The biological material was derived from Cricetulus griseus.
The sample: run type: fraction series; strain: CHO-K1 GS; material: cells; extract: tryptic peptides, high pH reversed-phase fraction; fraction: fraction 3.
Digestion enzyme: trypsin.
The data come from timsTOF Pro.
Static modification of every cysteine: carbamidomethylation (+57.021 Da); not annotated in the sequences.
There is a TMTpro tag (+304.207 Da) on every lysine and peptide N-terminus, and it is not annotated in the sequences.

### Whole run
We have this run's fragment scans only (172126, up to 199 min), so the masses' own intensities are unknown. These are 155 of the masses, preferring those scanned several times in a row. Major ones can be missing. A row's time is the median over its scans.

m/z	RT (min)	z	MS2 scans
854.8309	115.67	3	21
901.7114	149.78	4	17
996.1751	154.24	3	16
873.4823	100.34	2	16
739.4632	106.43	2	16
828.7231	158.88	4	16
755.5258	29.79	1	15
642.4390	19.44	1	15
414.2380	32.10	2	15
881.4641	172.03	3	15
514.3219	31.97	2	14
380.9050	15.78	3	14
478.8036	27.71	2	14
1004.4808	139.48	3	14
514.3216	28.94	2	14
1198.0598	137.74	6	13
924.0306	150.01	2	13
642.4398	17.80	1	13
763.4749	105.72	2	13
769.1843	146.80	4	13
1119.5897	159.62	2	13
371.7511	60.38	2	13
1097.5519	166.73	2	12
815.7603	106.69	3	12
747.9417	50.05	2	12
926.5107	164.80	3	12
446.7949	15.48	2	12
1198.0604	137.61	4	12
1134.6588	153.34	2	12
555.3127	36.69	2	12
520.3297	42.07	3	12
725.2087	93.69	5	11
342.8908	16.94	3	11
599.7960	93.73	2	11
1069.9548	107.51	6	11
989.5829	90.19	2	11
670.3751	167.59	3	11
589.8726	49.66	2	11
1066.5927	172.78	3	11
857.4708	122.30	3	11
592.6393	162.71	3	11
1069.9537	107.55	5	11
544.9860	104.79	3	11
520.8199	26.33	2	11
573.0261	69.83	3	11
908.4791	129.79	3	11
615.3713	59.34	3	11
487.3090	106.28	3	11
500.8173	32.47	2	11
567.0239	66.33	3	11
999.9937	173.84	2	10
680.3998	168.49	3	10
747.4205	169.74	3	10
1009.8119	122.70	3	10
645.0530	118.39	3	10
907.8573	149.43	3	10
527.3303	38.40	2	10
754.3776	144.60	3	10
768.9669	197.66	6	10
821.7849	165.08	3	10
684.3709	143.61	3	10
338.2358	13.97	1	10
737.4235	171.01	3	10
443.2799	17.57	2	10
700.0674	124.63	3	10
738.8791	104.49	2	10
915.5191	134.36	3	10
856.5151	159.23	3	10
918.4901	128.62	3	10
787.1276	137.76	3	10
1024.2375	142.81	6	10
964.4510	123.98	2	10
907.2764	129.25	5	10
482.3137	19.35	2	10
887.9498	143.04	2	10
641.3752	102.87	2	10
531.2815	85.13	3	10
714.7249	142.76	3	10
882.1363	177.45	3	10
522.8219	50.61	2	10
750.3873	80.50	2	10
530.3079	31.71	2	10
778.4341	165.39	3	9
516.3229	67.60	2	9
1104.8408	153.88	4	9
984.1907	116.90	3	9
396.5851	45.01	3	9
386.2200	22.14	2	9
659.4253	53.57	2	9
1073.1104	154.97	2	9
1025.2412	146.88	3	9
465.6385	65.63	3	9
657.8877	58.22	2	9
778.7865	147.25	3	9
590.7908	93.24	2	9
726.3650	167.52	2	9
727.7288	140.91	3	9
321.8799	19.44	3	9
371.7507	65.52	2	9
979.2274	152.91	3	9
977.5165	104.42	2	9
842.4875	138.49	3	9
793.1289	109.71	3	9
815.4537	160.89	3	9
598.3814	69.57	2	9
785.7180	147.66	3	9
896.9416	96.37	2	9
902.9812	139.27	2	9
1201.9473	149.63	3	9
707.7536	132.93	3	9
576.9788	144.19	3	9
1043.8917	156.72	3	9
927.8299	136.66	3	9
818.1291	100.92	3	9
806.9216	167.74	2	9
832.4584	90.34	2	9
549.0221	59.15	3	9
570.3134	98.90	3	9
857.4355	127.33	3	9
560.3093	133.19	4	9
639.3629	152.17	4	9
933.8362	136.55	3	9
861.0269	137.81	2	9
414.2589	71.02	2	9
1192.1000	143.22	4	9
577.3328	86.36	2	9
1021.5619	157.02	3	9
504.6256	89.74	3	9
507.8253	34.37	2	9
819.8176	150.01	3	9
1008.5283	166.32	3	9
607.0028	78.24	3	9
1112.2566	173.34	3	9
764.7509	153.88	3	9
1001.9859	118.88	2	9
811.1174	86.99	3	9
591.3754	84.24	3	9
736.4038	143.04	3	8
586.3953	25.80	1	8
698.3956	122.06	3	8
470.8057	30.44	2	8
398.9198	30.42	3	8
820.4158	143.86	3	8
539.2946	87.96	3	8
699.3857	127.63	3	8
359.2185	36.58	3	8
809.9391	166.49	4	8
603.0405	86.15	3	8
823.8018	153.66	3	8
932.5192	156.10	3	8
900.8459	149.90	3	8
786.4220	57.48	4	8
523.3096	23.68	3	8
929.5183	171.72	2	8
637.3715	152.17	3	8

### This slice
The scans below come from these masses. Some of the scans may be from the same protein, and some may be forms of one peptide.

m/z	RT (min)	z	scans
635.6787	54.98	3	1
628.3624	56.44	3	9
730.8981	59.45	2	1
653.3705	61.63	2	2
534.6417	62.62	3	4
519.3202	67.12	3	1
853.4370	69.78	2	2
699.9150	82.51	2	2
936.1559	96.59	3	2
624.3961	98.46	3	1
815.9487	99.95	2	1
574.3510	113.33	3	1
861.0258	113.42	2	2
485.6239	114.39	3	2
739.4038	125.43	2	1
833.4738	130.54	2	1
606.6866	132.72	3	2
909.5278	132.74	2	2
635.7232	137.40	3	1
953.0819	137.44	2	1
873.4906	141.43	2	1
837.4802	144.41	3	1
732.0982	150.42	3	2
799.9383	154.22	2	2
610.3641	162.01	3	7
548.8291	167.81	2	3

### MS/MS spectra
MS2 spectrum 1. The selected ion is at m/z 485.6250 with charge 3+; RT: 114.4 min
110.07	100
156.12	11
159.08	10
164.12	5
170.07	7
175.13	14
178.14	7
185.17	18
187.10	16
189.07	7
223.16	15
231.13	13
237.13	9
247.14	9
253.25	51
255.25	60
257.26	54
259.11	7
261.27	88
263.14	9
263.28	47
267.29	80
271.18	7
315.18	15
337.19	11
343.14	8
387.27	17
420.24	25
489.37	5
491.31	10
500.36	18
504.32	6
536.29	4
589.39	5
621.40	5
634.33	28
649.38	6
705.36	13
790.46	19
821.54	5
Matched peaks: 110.07 -> Imm-H | 634.33 -> b_3 | 420.24 -> b_1 | 500.36 -> y_4 | 387.27 -> y_3 | 705.36 -> b_4 | 491.31 -> a_2 | 271.18 -> y_2-NH3 | 821.54 -> y_7
Call: DVDALHLVLR (prob. 98%)
From: Sialidase-2 (Neu3, B8Y441)

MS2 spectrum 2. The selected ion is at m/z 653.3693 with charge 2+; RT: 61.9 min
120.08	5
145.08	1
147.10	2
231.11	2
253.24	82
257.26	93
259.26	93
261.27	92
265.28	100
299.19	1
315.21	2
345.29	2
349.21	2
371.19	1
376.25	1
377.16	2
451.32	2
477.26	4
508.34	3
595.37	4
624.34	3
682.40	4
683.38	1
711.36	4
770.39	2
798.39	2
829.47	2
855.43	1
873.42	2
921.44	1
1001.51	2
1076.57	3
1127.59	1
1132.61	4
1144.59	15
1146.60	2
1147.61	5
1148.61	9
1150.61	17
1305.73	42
Matched peaks: 1305.73 -> precursor | 120.08 -> Imm-F | 595.37 -> y_3 | 477.26 -> b_2 | 682.40 -> y_4 | 711.36 -> b_4 | 508.34 -> y_2 | 624.34 -> b_3 | 451.32 -> y_1 | 798.39 -> b_5 | 829.47 -> y_5 | 855.43 -> b_6
Call: GDFSSGK (prob. 90%)
From: Thyroid hormone receptor-associated protein 3 (Thrap3, A0A8C2LF43)

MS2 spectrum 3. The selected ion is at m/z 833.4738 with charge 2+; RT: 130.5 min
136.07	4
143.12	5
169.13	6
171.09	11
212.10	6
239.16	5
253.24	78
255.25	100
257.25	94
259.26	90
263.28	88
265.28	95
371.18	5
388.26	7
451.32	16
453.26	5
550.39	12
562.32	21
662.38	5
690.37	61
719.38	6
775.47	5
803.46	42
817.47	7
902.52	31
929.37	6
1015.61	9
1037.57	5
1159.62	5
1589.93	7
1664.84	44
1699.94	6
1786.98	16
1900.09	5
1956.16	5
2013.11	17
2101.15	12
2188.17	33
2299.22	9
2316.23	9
Matched peaks: none made
Call: no peptide assigned
Some peaks fit a peptide that may have been co-isolated: EQQIVIQSSGGLSKDDIENMVK (4+, m/z 833.46): 451.32 -> y_1 | 550.39 -> y_2 | 562.32 -> b_2 | 690.37 -> b_3 | 803.46 -> b_4 | 902.52 -> b_5 | 1015.61 -> b_6 | 1699.94 -> y_9 | 1786.98 -> y_10 | 2101.15 -> y_14 | 2188.17 -> y_15 | 2316.23 -> y_16

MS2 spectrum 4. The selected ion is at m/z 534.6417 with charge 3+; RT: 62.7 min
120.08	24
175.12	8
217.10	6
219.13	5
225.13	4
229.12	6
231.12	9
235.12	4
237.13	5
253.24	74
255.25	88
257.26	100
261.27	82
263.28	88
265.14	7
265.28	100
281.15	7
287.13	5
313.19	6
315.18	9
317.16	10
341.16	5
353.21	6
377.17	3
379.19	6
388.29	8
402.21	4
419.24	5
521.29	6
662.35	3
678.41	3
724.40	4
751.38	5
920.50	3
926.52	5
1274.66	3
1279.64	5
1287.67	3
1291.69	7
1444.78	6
Matched peaks: 120.08 -> Imm-F | 175.12 -> y_1 | 521.29 -> b_2 | 751.38 -> b_4 | 419.24 -> y_3 | 402.21 -> y_3-NH3
Call: TDTEKPFR (prob. 90%)
From: Thyroid hormone receptor-associated protein 3 (Thrap3, A0A8C2LF43)

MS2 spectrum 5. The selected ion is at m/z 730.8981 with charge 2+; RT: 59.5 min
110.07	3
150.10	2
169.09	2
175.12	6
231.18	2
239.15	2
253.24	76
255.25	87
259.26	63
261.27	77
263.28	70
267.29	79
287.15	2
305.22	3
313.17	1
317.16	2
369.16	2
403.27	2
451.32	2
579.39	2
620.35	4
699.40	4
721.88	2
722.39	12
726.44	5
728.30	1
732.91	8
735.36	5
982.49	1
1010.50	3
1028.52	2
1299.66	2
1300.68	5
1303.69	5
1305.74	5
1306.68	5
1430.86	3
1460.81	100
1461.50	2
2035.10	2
Matched peaks: 1460.81 -> precursor | 722.39 -> precursor-NH3^2 | 735.36 -> b_4 | 726.44 -> y_3 | 1010.50 -> b_6 | 305.22 -> cleaved tag | 451.32 -> y_1 | 579.39 -> y_2
Call: SNNDFQK (prob. 35%)
From: Thyroid hormone receptor-associated protein 3 (Thrap3, A0A8C2LF43), if the peptide is right

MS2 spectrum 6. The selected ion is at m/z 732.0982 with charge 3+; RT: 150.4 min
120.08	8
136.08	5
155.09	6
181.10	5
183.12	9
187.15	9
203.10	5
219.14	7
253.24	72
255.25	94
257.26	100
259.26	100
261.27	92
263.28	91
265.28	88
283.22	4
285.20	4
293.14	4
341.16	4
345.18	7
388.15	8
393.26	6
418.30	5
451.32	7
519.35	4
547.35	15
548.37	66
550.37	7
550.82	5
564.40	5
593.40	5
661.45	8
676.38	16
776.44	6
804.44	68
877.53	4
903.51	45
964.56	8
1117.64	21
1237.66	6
Matched peaks: 804.44 -> b_4 | 548.37 -> y_2 | 903.51 -> b_5 | 1117.64 -> b_7 | 676.38 -> b_3 | 547.35 -> b_2 | 964.56 -> y_6 | 661.45 -> y_3 | 451.32 -> y_1 | 776.44 -> a_4 | 418.30 -> b_1 | 877.53 -> y_5 | 519.35 -> a_2
Call: LEEQVLTISSEIPK (prob. 99%)
From: RAD50-interacting protein 1 (H671_1g3068, A0A061IIM7)

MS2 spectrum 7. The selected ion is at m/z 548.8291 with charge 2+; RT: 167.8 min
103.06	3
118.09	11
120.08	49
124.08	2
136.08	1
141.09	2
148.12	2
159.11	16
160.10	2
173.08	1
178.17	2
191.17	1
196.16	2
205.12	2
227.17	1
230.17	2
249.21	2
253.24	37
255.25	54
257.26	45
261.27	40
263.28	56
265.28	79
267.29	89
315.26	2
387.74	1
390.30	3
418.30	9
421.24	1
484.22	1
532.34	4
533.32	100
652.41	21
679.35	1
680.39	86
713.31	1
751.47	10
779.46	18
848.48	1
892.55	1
Matched peaks: 533.32 -> b_2 | 680.39 -> b_3 | 120.08 -> Imm-F | 652.41 -> a_3 | 779.46 -> b_4 | 118.09 -> y_1 | 751.47 -> a_4 | 418.30 -> b_1 | 390.30 -> a_1 | 205.12 -> y_2 | 892.55 -> b_5
Call: IDFVLSV (prob. 98%)
From: Transporter (Slc6a6, G3GS17)

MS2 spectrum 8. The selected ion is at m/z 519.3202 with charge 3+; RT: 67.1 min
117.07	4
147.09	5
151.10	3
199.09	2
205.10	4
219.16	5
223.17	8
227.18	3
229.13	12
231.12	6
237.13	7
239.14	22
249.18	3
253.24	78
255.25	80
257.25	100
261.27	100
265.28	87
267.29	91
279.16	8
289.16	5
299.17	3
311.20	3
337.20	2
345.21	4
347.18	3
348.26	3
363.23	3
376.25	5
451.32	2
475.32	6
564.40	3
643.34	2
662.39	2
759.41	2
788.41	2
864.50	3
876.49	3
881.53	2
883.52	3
Matched peaks: none made
Call: unassigned

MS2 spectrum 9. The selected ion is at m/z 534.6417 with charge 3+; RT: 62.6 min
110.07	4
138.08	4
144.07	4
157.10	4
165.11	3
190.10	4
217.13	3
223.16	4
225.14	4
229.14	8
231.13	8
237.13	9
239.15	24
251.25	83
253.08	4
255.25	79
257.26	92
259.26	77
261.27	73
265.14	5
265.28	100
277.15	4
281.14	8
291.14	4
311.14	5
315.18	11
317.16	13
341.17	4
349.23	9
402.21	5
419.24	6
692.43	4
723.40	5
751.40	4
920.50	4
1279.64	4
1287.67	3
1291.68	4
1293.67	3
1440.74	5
Matched peaks: 419.24 -> y_3 | 402.21 -> y_3-NH3
Call: TDTEKPFR (prob. 60%)
From: Thyroid hormone receptor-associated protein 3 (Thrap3, A0A8C2LF43), if the peptide is right

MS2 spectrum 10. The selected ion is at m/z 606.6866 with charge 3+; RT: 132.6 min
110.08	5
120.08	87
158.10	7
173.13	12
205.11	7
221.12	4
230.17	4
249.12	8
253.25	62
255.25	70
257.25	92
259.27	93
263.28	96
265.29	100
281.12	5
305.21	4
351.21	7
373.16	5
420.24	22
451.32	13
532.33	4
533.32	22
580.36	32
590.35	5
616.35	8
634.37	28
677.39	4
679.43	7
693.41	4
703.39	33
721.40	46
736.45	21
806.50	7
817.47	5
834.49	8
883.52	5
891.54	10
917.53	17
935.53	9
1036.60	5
Matched peaks: 120.08 -> Imm-F | 721.40 -> b_4 | 703.39 -> b_4-H2O | 580.36 -> y_2 | 634.37 -> b_3 | 533.32 -> b_2 | 420.24 -> b_1 | 736.45 -> y_4 | 917.53 -> b_6-H2O | 451.32 -> y_1 | 935.53 -> b_6 | 616.35 -> b_3-H2O | 834.49 -> b_5 | 679.43 -> y_3 | 883.52 -> y_5 | 693.41 -> a_4 | 305.21 -> cleaved tag
Call: DLTSLTFGVEK (prob. 99%)
From: V-type proton ATPase subunit S1 (Atp6ap1, A0A8C2M6J7)

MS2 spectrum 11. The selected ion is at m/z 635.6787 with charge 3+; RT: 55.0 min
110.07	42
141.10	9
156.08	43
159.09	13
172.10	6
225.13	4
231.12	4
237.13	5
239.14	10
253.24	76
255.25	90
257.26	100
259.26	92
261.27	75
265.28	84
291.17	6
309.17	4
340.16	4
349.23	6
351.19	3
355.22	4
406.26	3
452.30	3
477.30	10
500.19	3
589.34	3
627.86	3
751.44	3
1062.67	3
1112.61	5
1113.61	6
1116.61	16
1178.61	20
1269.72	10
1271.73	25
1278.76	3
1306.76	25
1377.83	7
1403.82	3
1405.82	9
Matched peaks: 156.08 -> y_1 | 110.07 -> Imm-H | 1306.76 -> b_7 | 477.30 -> b_2 | 1405.82 -> b_8 | 1377.83 -> a_8 | 340.16 -> y_3 | 406.26 -> b_1 | 1278.76 -> a_7 | 500.19 -> y_4
Call: TAPGKDQVCPSH (prob. 99%)
From: COBW domain-containing protein 1 isoform X3 (LOC100765393, A0A8C2MPR7)

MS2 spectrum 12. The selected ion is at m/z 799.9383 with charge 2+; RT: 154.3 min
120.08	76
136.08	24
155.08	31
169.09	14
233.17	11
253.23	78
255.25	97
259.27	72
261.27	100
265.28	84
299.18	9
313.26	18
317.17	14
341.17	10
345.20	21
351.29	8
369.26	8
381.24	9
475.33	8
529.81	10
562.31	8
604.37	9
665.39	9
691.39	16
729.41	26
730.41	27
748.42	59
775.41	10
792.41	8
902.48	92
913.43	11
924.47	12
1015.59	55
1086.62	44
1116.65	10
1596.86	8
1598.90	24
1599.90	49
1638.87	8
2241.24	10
Matched peaks: 902.48 -> b_7 | 120.08 -> Imm-F | 748.42 -> b_5 | 1015.59 -> b_8 | 1086.62 -> b_9 | 730.41 -> b_5-H2O | 136.08 -> Imm-Y | 691.39 -> b_4 | 604.37 -> b_3
Call: VAESGPGLAFIAY (prob. 99%)
From: Transporter (Slc6a6, G3GS17)

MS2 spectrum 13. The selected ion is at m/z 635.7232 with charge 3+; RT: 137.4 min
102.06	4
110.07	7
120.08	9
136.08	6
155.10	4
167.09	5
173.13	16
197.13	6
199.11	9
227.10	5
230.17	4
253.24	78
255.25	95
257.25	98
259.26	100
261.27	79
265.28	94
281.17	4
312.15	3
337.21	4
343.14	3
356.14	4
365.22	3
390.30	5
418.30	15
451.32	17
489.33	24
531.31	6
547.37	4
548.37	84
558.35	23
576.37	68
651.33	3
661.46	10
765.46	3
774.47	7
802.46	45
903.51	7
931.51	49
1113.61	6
Matched peaks: 548.37 -> y_2 | 576.37 -> b_3 | 931.51 -> b_6 | 802.46 -> b_5 | 489.33 -> b_2 | 558.35 -> b_3-H2O | 451.32 -> y_1 | 418.30 -> b_1 | 661.46 -> y_3 | 774.47 -> a_5 | 903.51 -> a_6 | 1113.61 -> b_8-H2O | 356.14 -> PEE internal | 102.06 -> Imm-E
Call: LASPEEISLLPK (prob. 99%)
From: 5-formyltetrahydrofolate cyclo-ligase (Mthfs, G3GTB3)

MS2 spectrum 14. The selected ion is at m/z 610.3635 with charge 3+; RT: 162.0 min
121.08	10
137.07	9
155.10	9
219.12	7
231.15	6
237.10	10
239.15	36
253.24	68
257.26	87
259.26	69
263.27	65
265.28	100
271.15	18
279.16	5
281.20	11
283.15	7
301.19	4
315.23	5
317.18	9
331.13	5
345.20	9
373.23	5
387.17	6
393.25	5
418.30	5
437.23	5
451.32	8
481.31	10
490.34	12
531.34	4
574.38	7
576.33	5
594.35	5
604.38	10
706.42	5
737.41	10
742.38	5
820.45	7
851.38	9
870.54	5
Matched peaks: 418.30 -> b_1 | 870.54 -> y_7
Call: LAQQDVEILLNLR (prob. 60%)
From: RAD50-interacting protein 1 (H671_1g3068, A0A061IIM7), if the peptide is right

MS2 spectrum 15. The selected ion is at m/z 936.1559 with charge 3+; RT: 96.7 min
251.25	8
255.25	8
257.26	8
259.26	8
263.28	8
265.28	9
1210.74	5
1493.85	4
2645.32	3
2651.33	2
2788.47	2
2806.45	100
Matched peaks: 2806.45 -> precursor | 1210.74 -> b_6 | 1493.85 -> b_8
Call: GSESLKPWPDATTYSTGSASR (prob. 60%)
From: Thyroid hormone receptor-associated protein 3 (Thrap3, A0A8C2LF43), if the peptide is right

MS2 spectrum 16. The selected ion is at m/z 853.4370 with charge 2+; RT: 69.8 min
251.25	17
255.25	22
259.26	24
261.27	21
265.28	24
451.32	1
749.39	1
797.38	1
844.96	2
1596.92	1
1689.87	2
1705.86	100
Matched peaks: 1705.86 -> precursor | 749.39 -> b_4 | 451.32 -> y_1
Call: NGCLCCSVK (prob. 90%)
From: COBW domain-containing protein 1 isoform X3 (LOC100765393, A0A8C2MPR7)

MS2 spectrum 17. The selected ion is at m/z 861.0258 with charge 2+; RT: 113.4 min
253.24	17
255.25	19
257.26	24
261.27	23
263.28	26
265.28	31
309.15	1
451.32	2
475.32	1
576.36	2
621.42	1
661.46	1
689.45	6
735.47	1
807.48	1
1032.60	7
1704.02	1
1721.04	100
Matched peaks: 1721.04 -> precursor | 1032.60 -> y_8 | 689.45 -> b_4 | 576.36 -> b_3 | 451.32 -> y_1 | 621.42 -> y_3 | 661.46 -> a_4 | 475.32 -> b_2 | 807.48 -> y_5
Call: GLTLPGAGEGIK (prob. 90%)
From: Transporter (Slc6a6, G3GS17)

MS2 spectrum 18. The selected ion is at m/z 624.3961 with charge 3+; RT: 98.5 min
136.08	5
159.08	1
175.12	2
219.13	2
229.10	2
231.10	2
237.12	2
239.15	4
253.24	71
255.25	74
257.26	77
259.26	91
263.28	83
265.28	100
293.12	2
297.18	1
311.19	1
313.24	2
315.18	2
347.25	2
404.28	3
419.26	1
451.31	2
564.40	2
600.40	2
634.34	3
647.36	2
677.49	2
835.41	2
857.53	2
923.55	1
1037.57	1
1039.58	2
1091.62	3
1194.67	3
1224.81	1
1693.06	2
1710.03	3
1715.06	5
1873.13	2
Matched peaks: 1194.67 -> b_5 | 451.31 -> y_1 | 677.49 -> y_3 | 647.36 -> b_3 | 564.40 -> y_2 | 1224.81 -> y_5 | 419.26 -> b_1
Call: NLDKDILK (prob. 90%)
From: COBW domain-containing protein 1 isoform X3 (LOC100765393, A0A8C2MPR7)

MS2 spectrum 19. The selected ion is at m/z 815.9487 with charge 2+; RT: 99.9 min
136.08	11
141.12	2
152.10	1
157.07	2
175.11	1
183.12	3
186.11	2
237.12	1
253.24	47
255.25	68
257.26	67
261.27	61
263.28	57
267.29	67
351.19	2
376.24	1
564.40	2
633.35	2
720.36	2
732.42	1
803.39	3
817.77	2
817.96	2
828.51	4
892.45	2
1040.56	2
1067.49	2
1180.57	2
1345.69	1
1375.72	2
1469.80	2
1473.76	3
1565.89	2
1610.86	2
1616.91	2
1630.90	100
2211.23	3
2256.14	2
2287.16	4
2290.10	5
Matched peaks: 1630.90 -> precursor | 136.08 -> Imm-Y | 828.51 -> y_4 | 803.39 -> b_4 | 1067.49 -> b_6 | 564.40 -> y_2 | 1180.57 -> b_7
Call: GYYDTYLK (prob. 90%)
From: 5-formyltetrahydrofolate cyclo-ligase (Mthfs, G3GTB3)

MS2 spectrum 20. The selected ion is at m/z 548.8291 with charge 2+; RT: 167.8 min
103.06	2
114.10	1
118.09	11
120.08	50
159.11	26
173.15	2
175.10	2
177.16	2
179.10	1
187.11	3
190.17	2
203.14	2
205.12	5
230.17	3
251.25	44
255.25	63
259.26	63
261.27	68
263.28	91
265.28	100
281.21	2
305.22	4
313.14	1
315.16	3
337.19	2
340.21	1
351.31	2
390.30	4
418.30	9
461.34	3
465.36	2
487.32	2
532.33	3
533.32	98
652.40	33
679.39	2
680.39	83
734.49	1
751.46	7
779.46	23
The same precursor as scan 7 and at about the same time. Shared peaks include scan 7's b_1, b_2, b_3, b_4, y_1 and y_2.
Matched peaks: 533.32 -> b_2 | 680.39 -> b_3 | 120.08 -> Imm-F | 652.40 -> a_3 | 779.46 -> b_4 | 118.09 -> y_1 | 418.30 -> b_1 | 751.46 -> a_4 | 205.12 -> y_2 | 390.30 -> a_1 | 187.11 -> y_2-H2O
Call: IDFVLSV (prob. 99%)
From: Transporter (Slc6a6, G3GS17)

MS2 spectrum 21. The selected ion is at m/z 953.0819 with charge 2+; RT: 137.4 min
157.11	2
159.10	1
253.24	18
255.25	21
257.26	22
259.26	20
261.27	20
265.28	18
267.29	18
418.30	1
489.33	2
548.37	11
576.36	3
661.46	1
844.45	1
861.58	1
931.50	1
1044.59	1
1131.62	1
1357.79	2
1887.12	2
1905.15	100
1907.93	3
The same neutral mass as scan 13, at another charge and at about the same time. Recurring here: that scan's b_1, b_2, b_3, b_6, y_2 and y_3.
Matched peaks: 1905.15 -> precursor | 548.37 -> y_2 | 576.36 -> b_3 | 1357.79 -> b_10 | 489.33 -> b_2 | 1044.59 -> b_7 | 418.30 -> b_1 | 861.58 -> y_5 | 1131.62 -> b_8 | 931.50 -> b_6 | 661.46 -> y_3
Call: LASPEEISLLPK (prob. 90%)
From: 5-formyltetrahydrofolate cyclo-ligase (Mthfs, G3GTB3)

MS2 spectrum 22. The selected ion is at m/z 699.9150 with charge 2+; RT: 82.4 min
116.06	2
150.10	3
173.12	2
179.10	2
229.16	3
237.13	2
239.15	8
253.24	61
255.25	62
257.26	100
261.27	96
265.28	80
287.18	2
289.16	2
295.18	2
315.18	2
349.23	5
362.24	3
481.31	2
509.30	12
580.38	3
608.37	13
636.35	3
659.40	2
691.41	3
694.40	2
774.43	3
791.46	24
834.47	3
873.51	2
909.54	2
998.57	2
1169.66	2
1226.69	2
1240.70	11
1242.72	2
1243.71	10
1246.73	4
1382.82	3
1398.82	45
Matched peaks: 1398.82 -> precursor | 791.46 -> y_4 | 608.37 -> b_3 | 509.30 -> b_2 | 834.47 -> b_5 | 580.38 -> a_3 | 774.43 -> y_4-NH3 | 362.24 -> b_1 | 481.31 -> a_2 | 694.40 -> y_3
Call: GFVPEKN (prob. 75%)
From: Thyroid hormone receptor-associated protein 3 (Thrap3, A0A8C2LF43), if the peptide is right

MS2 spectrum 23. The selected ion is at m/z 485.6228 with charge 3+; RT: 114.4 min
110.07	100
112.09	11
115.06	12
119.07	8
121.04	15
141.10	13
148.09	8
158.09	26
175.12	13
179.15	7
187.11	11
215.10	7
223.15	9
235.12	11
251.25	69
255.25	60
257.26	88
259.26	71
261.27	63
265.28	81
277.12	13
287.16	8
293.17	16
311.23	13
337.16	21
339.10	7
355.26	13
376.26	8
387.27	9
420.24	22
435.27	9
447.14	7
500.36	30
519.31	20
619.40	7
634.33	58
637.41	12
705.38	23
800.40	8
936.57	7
Same precursor as scan 1 and at about the same time. Shared peaks include scan 1's b_1, b_3, b_4, y_3 and y_4.
Matched peaks: 110.07 -> Imm-H | 634.33 -> b_3 | 500.36 -> y_4 | 705.38 -> b_4 | 420.24 -> b_1 | 519.31 -> b_2 | 175.12 -> y_1 | 637.41 -> y_5 | 387.27 -> y_3 | 435.27 -> ALHL internal | 936.57 -> y_8
Call: DVDALHLVLR (prob. 99%)
From: Sialidase-2 (Neu3, B8Y441)

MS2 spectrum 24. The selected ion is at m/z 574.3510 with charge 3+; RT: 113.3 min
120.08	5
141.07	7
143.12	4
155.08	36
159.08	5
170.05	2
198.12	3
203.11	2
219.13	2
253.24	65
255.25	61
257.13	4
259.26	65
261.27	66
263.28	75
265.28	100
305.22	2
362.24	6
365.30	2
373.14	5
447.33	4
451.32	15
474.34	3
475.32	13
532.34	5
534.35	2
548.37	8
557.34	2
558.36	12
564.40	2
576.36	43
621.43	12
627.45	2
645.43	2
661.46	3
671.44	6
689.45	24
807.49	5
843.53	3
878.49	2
Same neutral mass as scan 17, at another charge and at about the same time. Recurring here: that scan's b_2, b_3, b_4, y_1, y_3 and y_5.
Matched peaks: 576.36 -> b_3 | 689.45 -> b_4 | 451.32 -> y_1 | 475.32 -> b_2 | 558.36 -> b_3-H2O | 621.43 -> y_3 | 548.37 -> a_3 | 671.44 -> b_4-H2O | 362.24 -> b_1 | 807.49 -> y_5 | 447.33 -> a_2 | 661.46 -> a_4 | 843.53 -> b_6 | 564.40 -> y_2
Call: GLTLPGAGEGIK (prob. 99%)
From: Transporter (Slc6a6, G3GS17)

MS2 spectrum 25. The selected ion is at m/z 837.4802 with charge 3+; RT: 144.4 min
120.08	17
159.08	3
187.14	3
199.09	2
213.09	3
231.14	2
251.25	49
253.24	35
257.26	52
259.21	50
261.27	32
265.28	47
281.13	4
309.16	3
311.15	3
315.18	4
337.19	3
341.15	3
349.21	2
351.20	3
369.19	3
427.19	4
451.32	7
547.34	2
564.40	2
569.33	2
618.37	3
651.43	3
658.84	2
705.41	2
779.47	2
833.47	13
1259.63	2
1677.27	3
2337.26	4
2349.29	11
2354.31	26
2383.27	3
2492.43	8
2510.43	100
Matched peaks: 2510.43 -> precursor
Call: TDLVSEEELNKLAATIR (prob. 60%) / ELVERRQDQLGVMSLK with an M+1 precursor (prob. 10%)
Another sequence also explains some of the peaks.
From: COBW domain-containing protein 1 isoform X3 (LOC100765393, A0A8C2MPR7), if the peptide is right

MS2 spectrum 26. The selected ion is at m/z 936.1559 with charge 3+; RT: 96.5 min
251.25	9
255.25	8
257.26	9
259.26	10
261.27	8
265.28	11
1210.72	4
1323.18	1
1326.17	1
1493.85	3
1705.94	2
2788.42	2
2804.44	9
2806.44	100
Matched peaks: 2806.44 -> precursor | 1210.72 -> b_6 | 1493.85 -> b_8 | 1705.94 -> b_10
Call: GSESLKPWPDATTYSTGSASR (prob. 60%)
From: Thyroid hormone receptor-associated protein 3 (Thrap3, A0A8C2LF43), if the peptide is right

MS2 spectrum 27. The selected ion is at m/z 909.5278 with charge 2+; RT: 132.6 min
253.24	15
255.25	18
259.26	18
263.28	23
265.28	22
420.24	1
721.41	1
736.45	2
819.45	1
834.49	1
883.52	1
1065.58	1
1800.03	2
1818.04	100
The same neutral mass as scan 10, at another charge and at about the same time. The peaks in common include that scan's b_1, b_4, b_5, y_4 and y_5.
Matched peaks: 1818.04 -> precursor | 736.45 -> y_4 | 420.24 -> b_1 | 883.52 -> y_5 | 721.41 -> b_4 | 834.49 -> b_5
Call: DLTSLTFGVEK (prob. 90%)
From: V-type proton ATPase subunit S1 (Atp6ap1, A0A8C2M6J7)

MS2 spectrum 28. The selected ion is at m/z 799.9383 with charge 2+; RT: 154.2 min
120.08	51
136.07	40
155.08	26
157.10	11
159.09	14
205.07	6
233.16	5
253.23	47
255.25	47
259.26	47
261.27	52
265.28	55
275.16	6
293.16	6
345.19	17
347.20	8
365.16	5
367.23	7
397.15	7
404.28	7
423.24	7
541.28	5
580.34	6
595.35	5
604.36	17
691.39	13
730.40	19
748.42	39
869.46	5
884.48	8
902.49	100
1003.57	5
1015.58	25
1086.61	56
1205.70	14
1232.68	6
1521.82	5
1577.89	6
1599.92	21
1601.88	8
The same precursor as scan 12 and at about the same time. Shared peaks include that scan's b_3, b_4, b_5, b_7, b_8 and b_9.
Matched peaks: 902.49 -> b_7 | 1086.61 -> b_9 | 120.08 -> Imm-F | 136.07 -> Imm-Y | 748.42 -> b_5 | 155.08 -> GP internal | 1015.58 -> b_8 | 730.40 -> b_5-H2O | 604.36 -> b_3 | 691.39 -> b_4 | 884.48 -> b_7-H2O | 404.28 -> b_1
Call: VAESGPGLAFIAY (prob. 99%)
From: Transporter (Slc6a6, G3GS17)

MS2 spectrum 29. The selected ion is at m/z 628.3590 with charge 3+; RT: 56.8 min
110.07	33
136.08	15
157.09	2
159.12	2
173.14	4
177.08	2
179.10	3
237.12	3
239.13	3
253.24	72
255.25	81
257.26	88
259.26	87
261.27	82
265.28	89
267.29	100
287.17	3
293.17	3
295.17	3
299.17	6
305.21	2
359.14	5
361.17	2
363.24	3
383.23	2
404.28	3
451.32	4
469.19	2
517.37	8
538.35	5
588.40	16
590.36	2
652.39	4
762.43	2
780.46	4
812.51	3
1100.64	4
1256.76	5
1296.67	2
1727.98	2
Matched peaks: 110.07 -> Imm-H | 588.40 -> b_3 | 517.37 -> b_2 | 538.35 -> y_2 | 652.39 -> y_3 | 780.46 -> y_4 | 451.32 -> y_1 | 363.24 -> b_4^2 | 404.28 -> b_1 | 305.21 -> cleaved tag | 762.43 -> y_4-H2O
Call: VIAHSQYQNSK (prob. 90%)
From: 5-formyltetrahydrofolate cyclo-ligase (Mthfs, G3GTB3)

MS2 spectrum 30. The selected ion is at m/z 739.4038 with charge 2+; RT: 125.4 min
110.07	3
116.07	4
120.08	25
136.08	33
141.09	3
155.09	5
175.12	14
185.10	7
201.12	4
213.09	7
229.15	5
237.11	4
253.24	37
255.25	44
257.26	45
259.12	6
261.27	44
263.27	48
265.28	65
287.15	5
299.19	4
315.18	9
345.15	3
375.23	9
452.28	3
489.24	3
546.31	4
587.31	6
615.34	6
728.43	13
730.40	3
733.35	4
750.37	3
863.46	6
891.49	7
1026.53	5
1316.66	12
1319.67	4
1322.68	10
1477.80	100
Matched peaks: 1477.80 -> precursor | 136.08 -> Imm-Y | 120.08 -> Imm-F | 175.12 -> y_1 | 728.43 -> b_3 | 375.23 -> y_3 | 891.49 -> b_4 | 863.46 -> y_7 | 615.34 -> b_2 | 587.31 -> y_5 | 1026.53 -> y_8 | 733.35 -> y_6-NH3 | 452.28 -> b_1 | 730.40 -> precursor-H2O^2 | 750.37 -> y_6
Call: FYLYPDISR (prob. 85%) / FYLYPDLSR (prob. 10%)
Mass alone cannot separate the I and L versions.
From: Transporter (Slc6a6, G3GS17)

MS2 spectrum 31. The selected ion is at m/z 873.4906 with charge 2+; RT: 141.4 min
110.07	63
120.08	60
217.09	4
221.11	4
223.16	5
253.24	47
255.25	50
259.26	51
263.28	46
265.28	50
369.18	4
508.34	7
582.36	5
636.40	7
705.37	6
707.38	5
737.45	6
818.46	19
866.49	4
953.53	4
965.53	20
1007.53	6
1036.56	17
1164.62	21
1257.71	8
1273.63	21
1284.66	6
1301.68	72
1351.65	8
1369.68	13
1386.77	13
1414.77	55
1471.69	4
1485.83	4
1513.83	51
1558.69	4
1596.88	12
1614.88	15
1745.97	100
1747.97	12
Matched peaks: 1745.97 -> precursor | 1301.68 -> b_9 | 110.07 -> Imm-H | 120.08 -> Imm-F | 1414.77 -> b_10 | 1513.83 -> b_11 | 1164.62 -> b_8 | 965.53 -> b_6 | 818.46 -> b_5 | 1036.56 -> b_7 | 1614.88 -> b_12 | 1386.77 -> a_10 | 1596.88 -> b_12-H2O | 1284.66 -> b_9-NH3 | 705.37 -> b_4 | 582.36 -> y_5 | 1485.83 -> a_11
Call: SPSELFAQHIVTI (prob. 98%)
From: Thyroid hormone receptor-associated protein 3 (Thrap3, A0A8C2LF43)

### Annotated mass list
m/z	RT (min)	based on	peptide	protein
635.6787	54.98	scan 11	TAPGKDQVCPSH	COBW domain-containing protein 1 isoform X3 (A0A8C2MPR7)
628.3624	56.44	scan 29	VIAHSQYQNSK	Mthfs
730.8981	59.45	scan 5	SNNDFQK (only a guess)	Thrap3, if the peptide is right
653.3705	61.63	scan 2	GDFSSGK	Thrap3
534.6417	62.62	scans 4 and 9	TDTEKPFR	Thrap3
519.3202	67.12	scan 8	no label	-
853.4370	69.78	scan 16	NGCLCCSVK	COBW domain-containing protein 1 isoform X3 (A0A8C2MPR7)
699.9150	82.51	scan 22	GFVPEKN (uncertain)	Thrap3, if the peptide is right
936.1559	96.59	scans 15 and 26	GSESLKPWPDATTYSTGSASR (uncertain)	Thrap3, if the peptide is right
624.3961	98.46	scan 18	NLDKDILK	COBW domain-containing protein 1 isoform X3 (A0A8C2MPR7)
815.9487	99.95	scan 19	GYYDTYLK	Mthfs
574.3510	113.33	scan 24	GLTLPGAGEGIK	Slc6a6
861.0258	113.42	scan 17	GLTLPGAGEGIK	Slc6a6
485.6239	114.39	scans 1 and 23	DVDALHLVLR	Neu3
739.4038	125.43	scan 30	FYLYPDISR	Slc6a6
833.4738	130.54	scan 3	no label	-
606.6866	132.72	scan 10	DLTSLTFGVEK	Atp6ap1
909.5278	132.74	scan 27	DLTSLTFGVEK	Atp6ap1
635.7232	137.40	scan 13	LASPEEISLLPK	Mthfs
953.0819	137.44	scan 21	LASPEEISLLPK	Mthfs
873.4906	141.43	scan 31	SPSELFAQHIVTI	Thrap3
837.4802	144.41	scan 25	TDLVSEEELNKLAATIR (uncertain)	COBW domain-containing protein 1 isoform X3 (A0A8C2MPR7), if the peptide is right
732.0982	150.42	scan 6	LEEQVLTISSEIPK	RAD50-interacting protein 1 (A0A061IIM7)
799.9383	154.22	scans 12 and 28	VAESGPGLAFIAY	Slc6a6
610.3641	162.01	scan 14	LAQQDVEILLNLR (uncertain)	RAD50-interacting protein 1 (A0A061IIM7), if the peptide is right
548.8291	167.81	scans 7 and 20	IDFVLSV	Slc6a6

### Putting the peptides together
- Scans 2, 4 and 31: 3 peptides of Thyroid hormone receptor-associated protein 3 (Thrap3, A0A8C2LF43). These scans cover residues 394-401, 550-556 and 620-632 of its 952 residues. Scans 5, 9, 15, 22 and 26 may belong here too.
- Scans 7, 12, 17, 20, 24, 28 and 30: 4 peptides of Transporter (Slc6a6, G3GS17). These scans cover residues 58-64, 274-294 and 372-384 of its 632 residues.
- Scans 11, 16 and 18: 3 peptides of COBW domain-containing protein 1 isoform X3 (LOC100765393, A0A8C2MPR7). These scans cover residues 103-111, 360-367 and 382-393 of its 393 residues. Scan 25 may belong here too.
- Scans 13, 19, 21 and 29: 3 peptides of 5-formyltetrahydrofolate cyclo-ligase (Mthfs, G3GTB3). These scans cover residues 40-50, 95-106 and 151-158 of its 203 residues.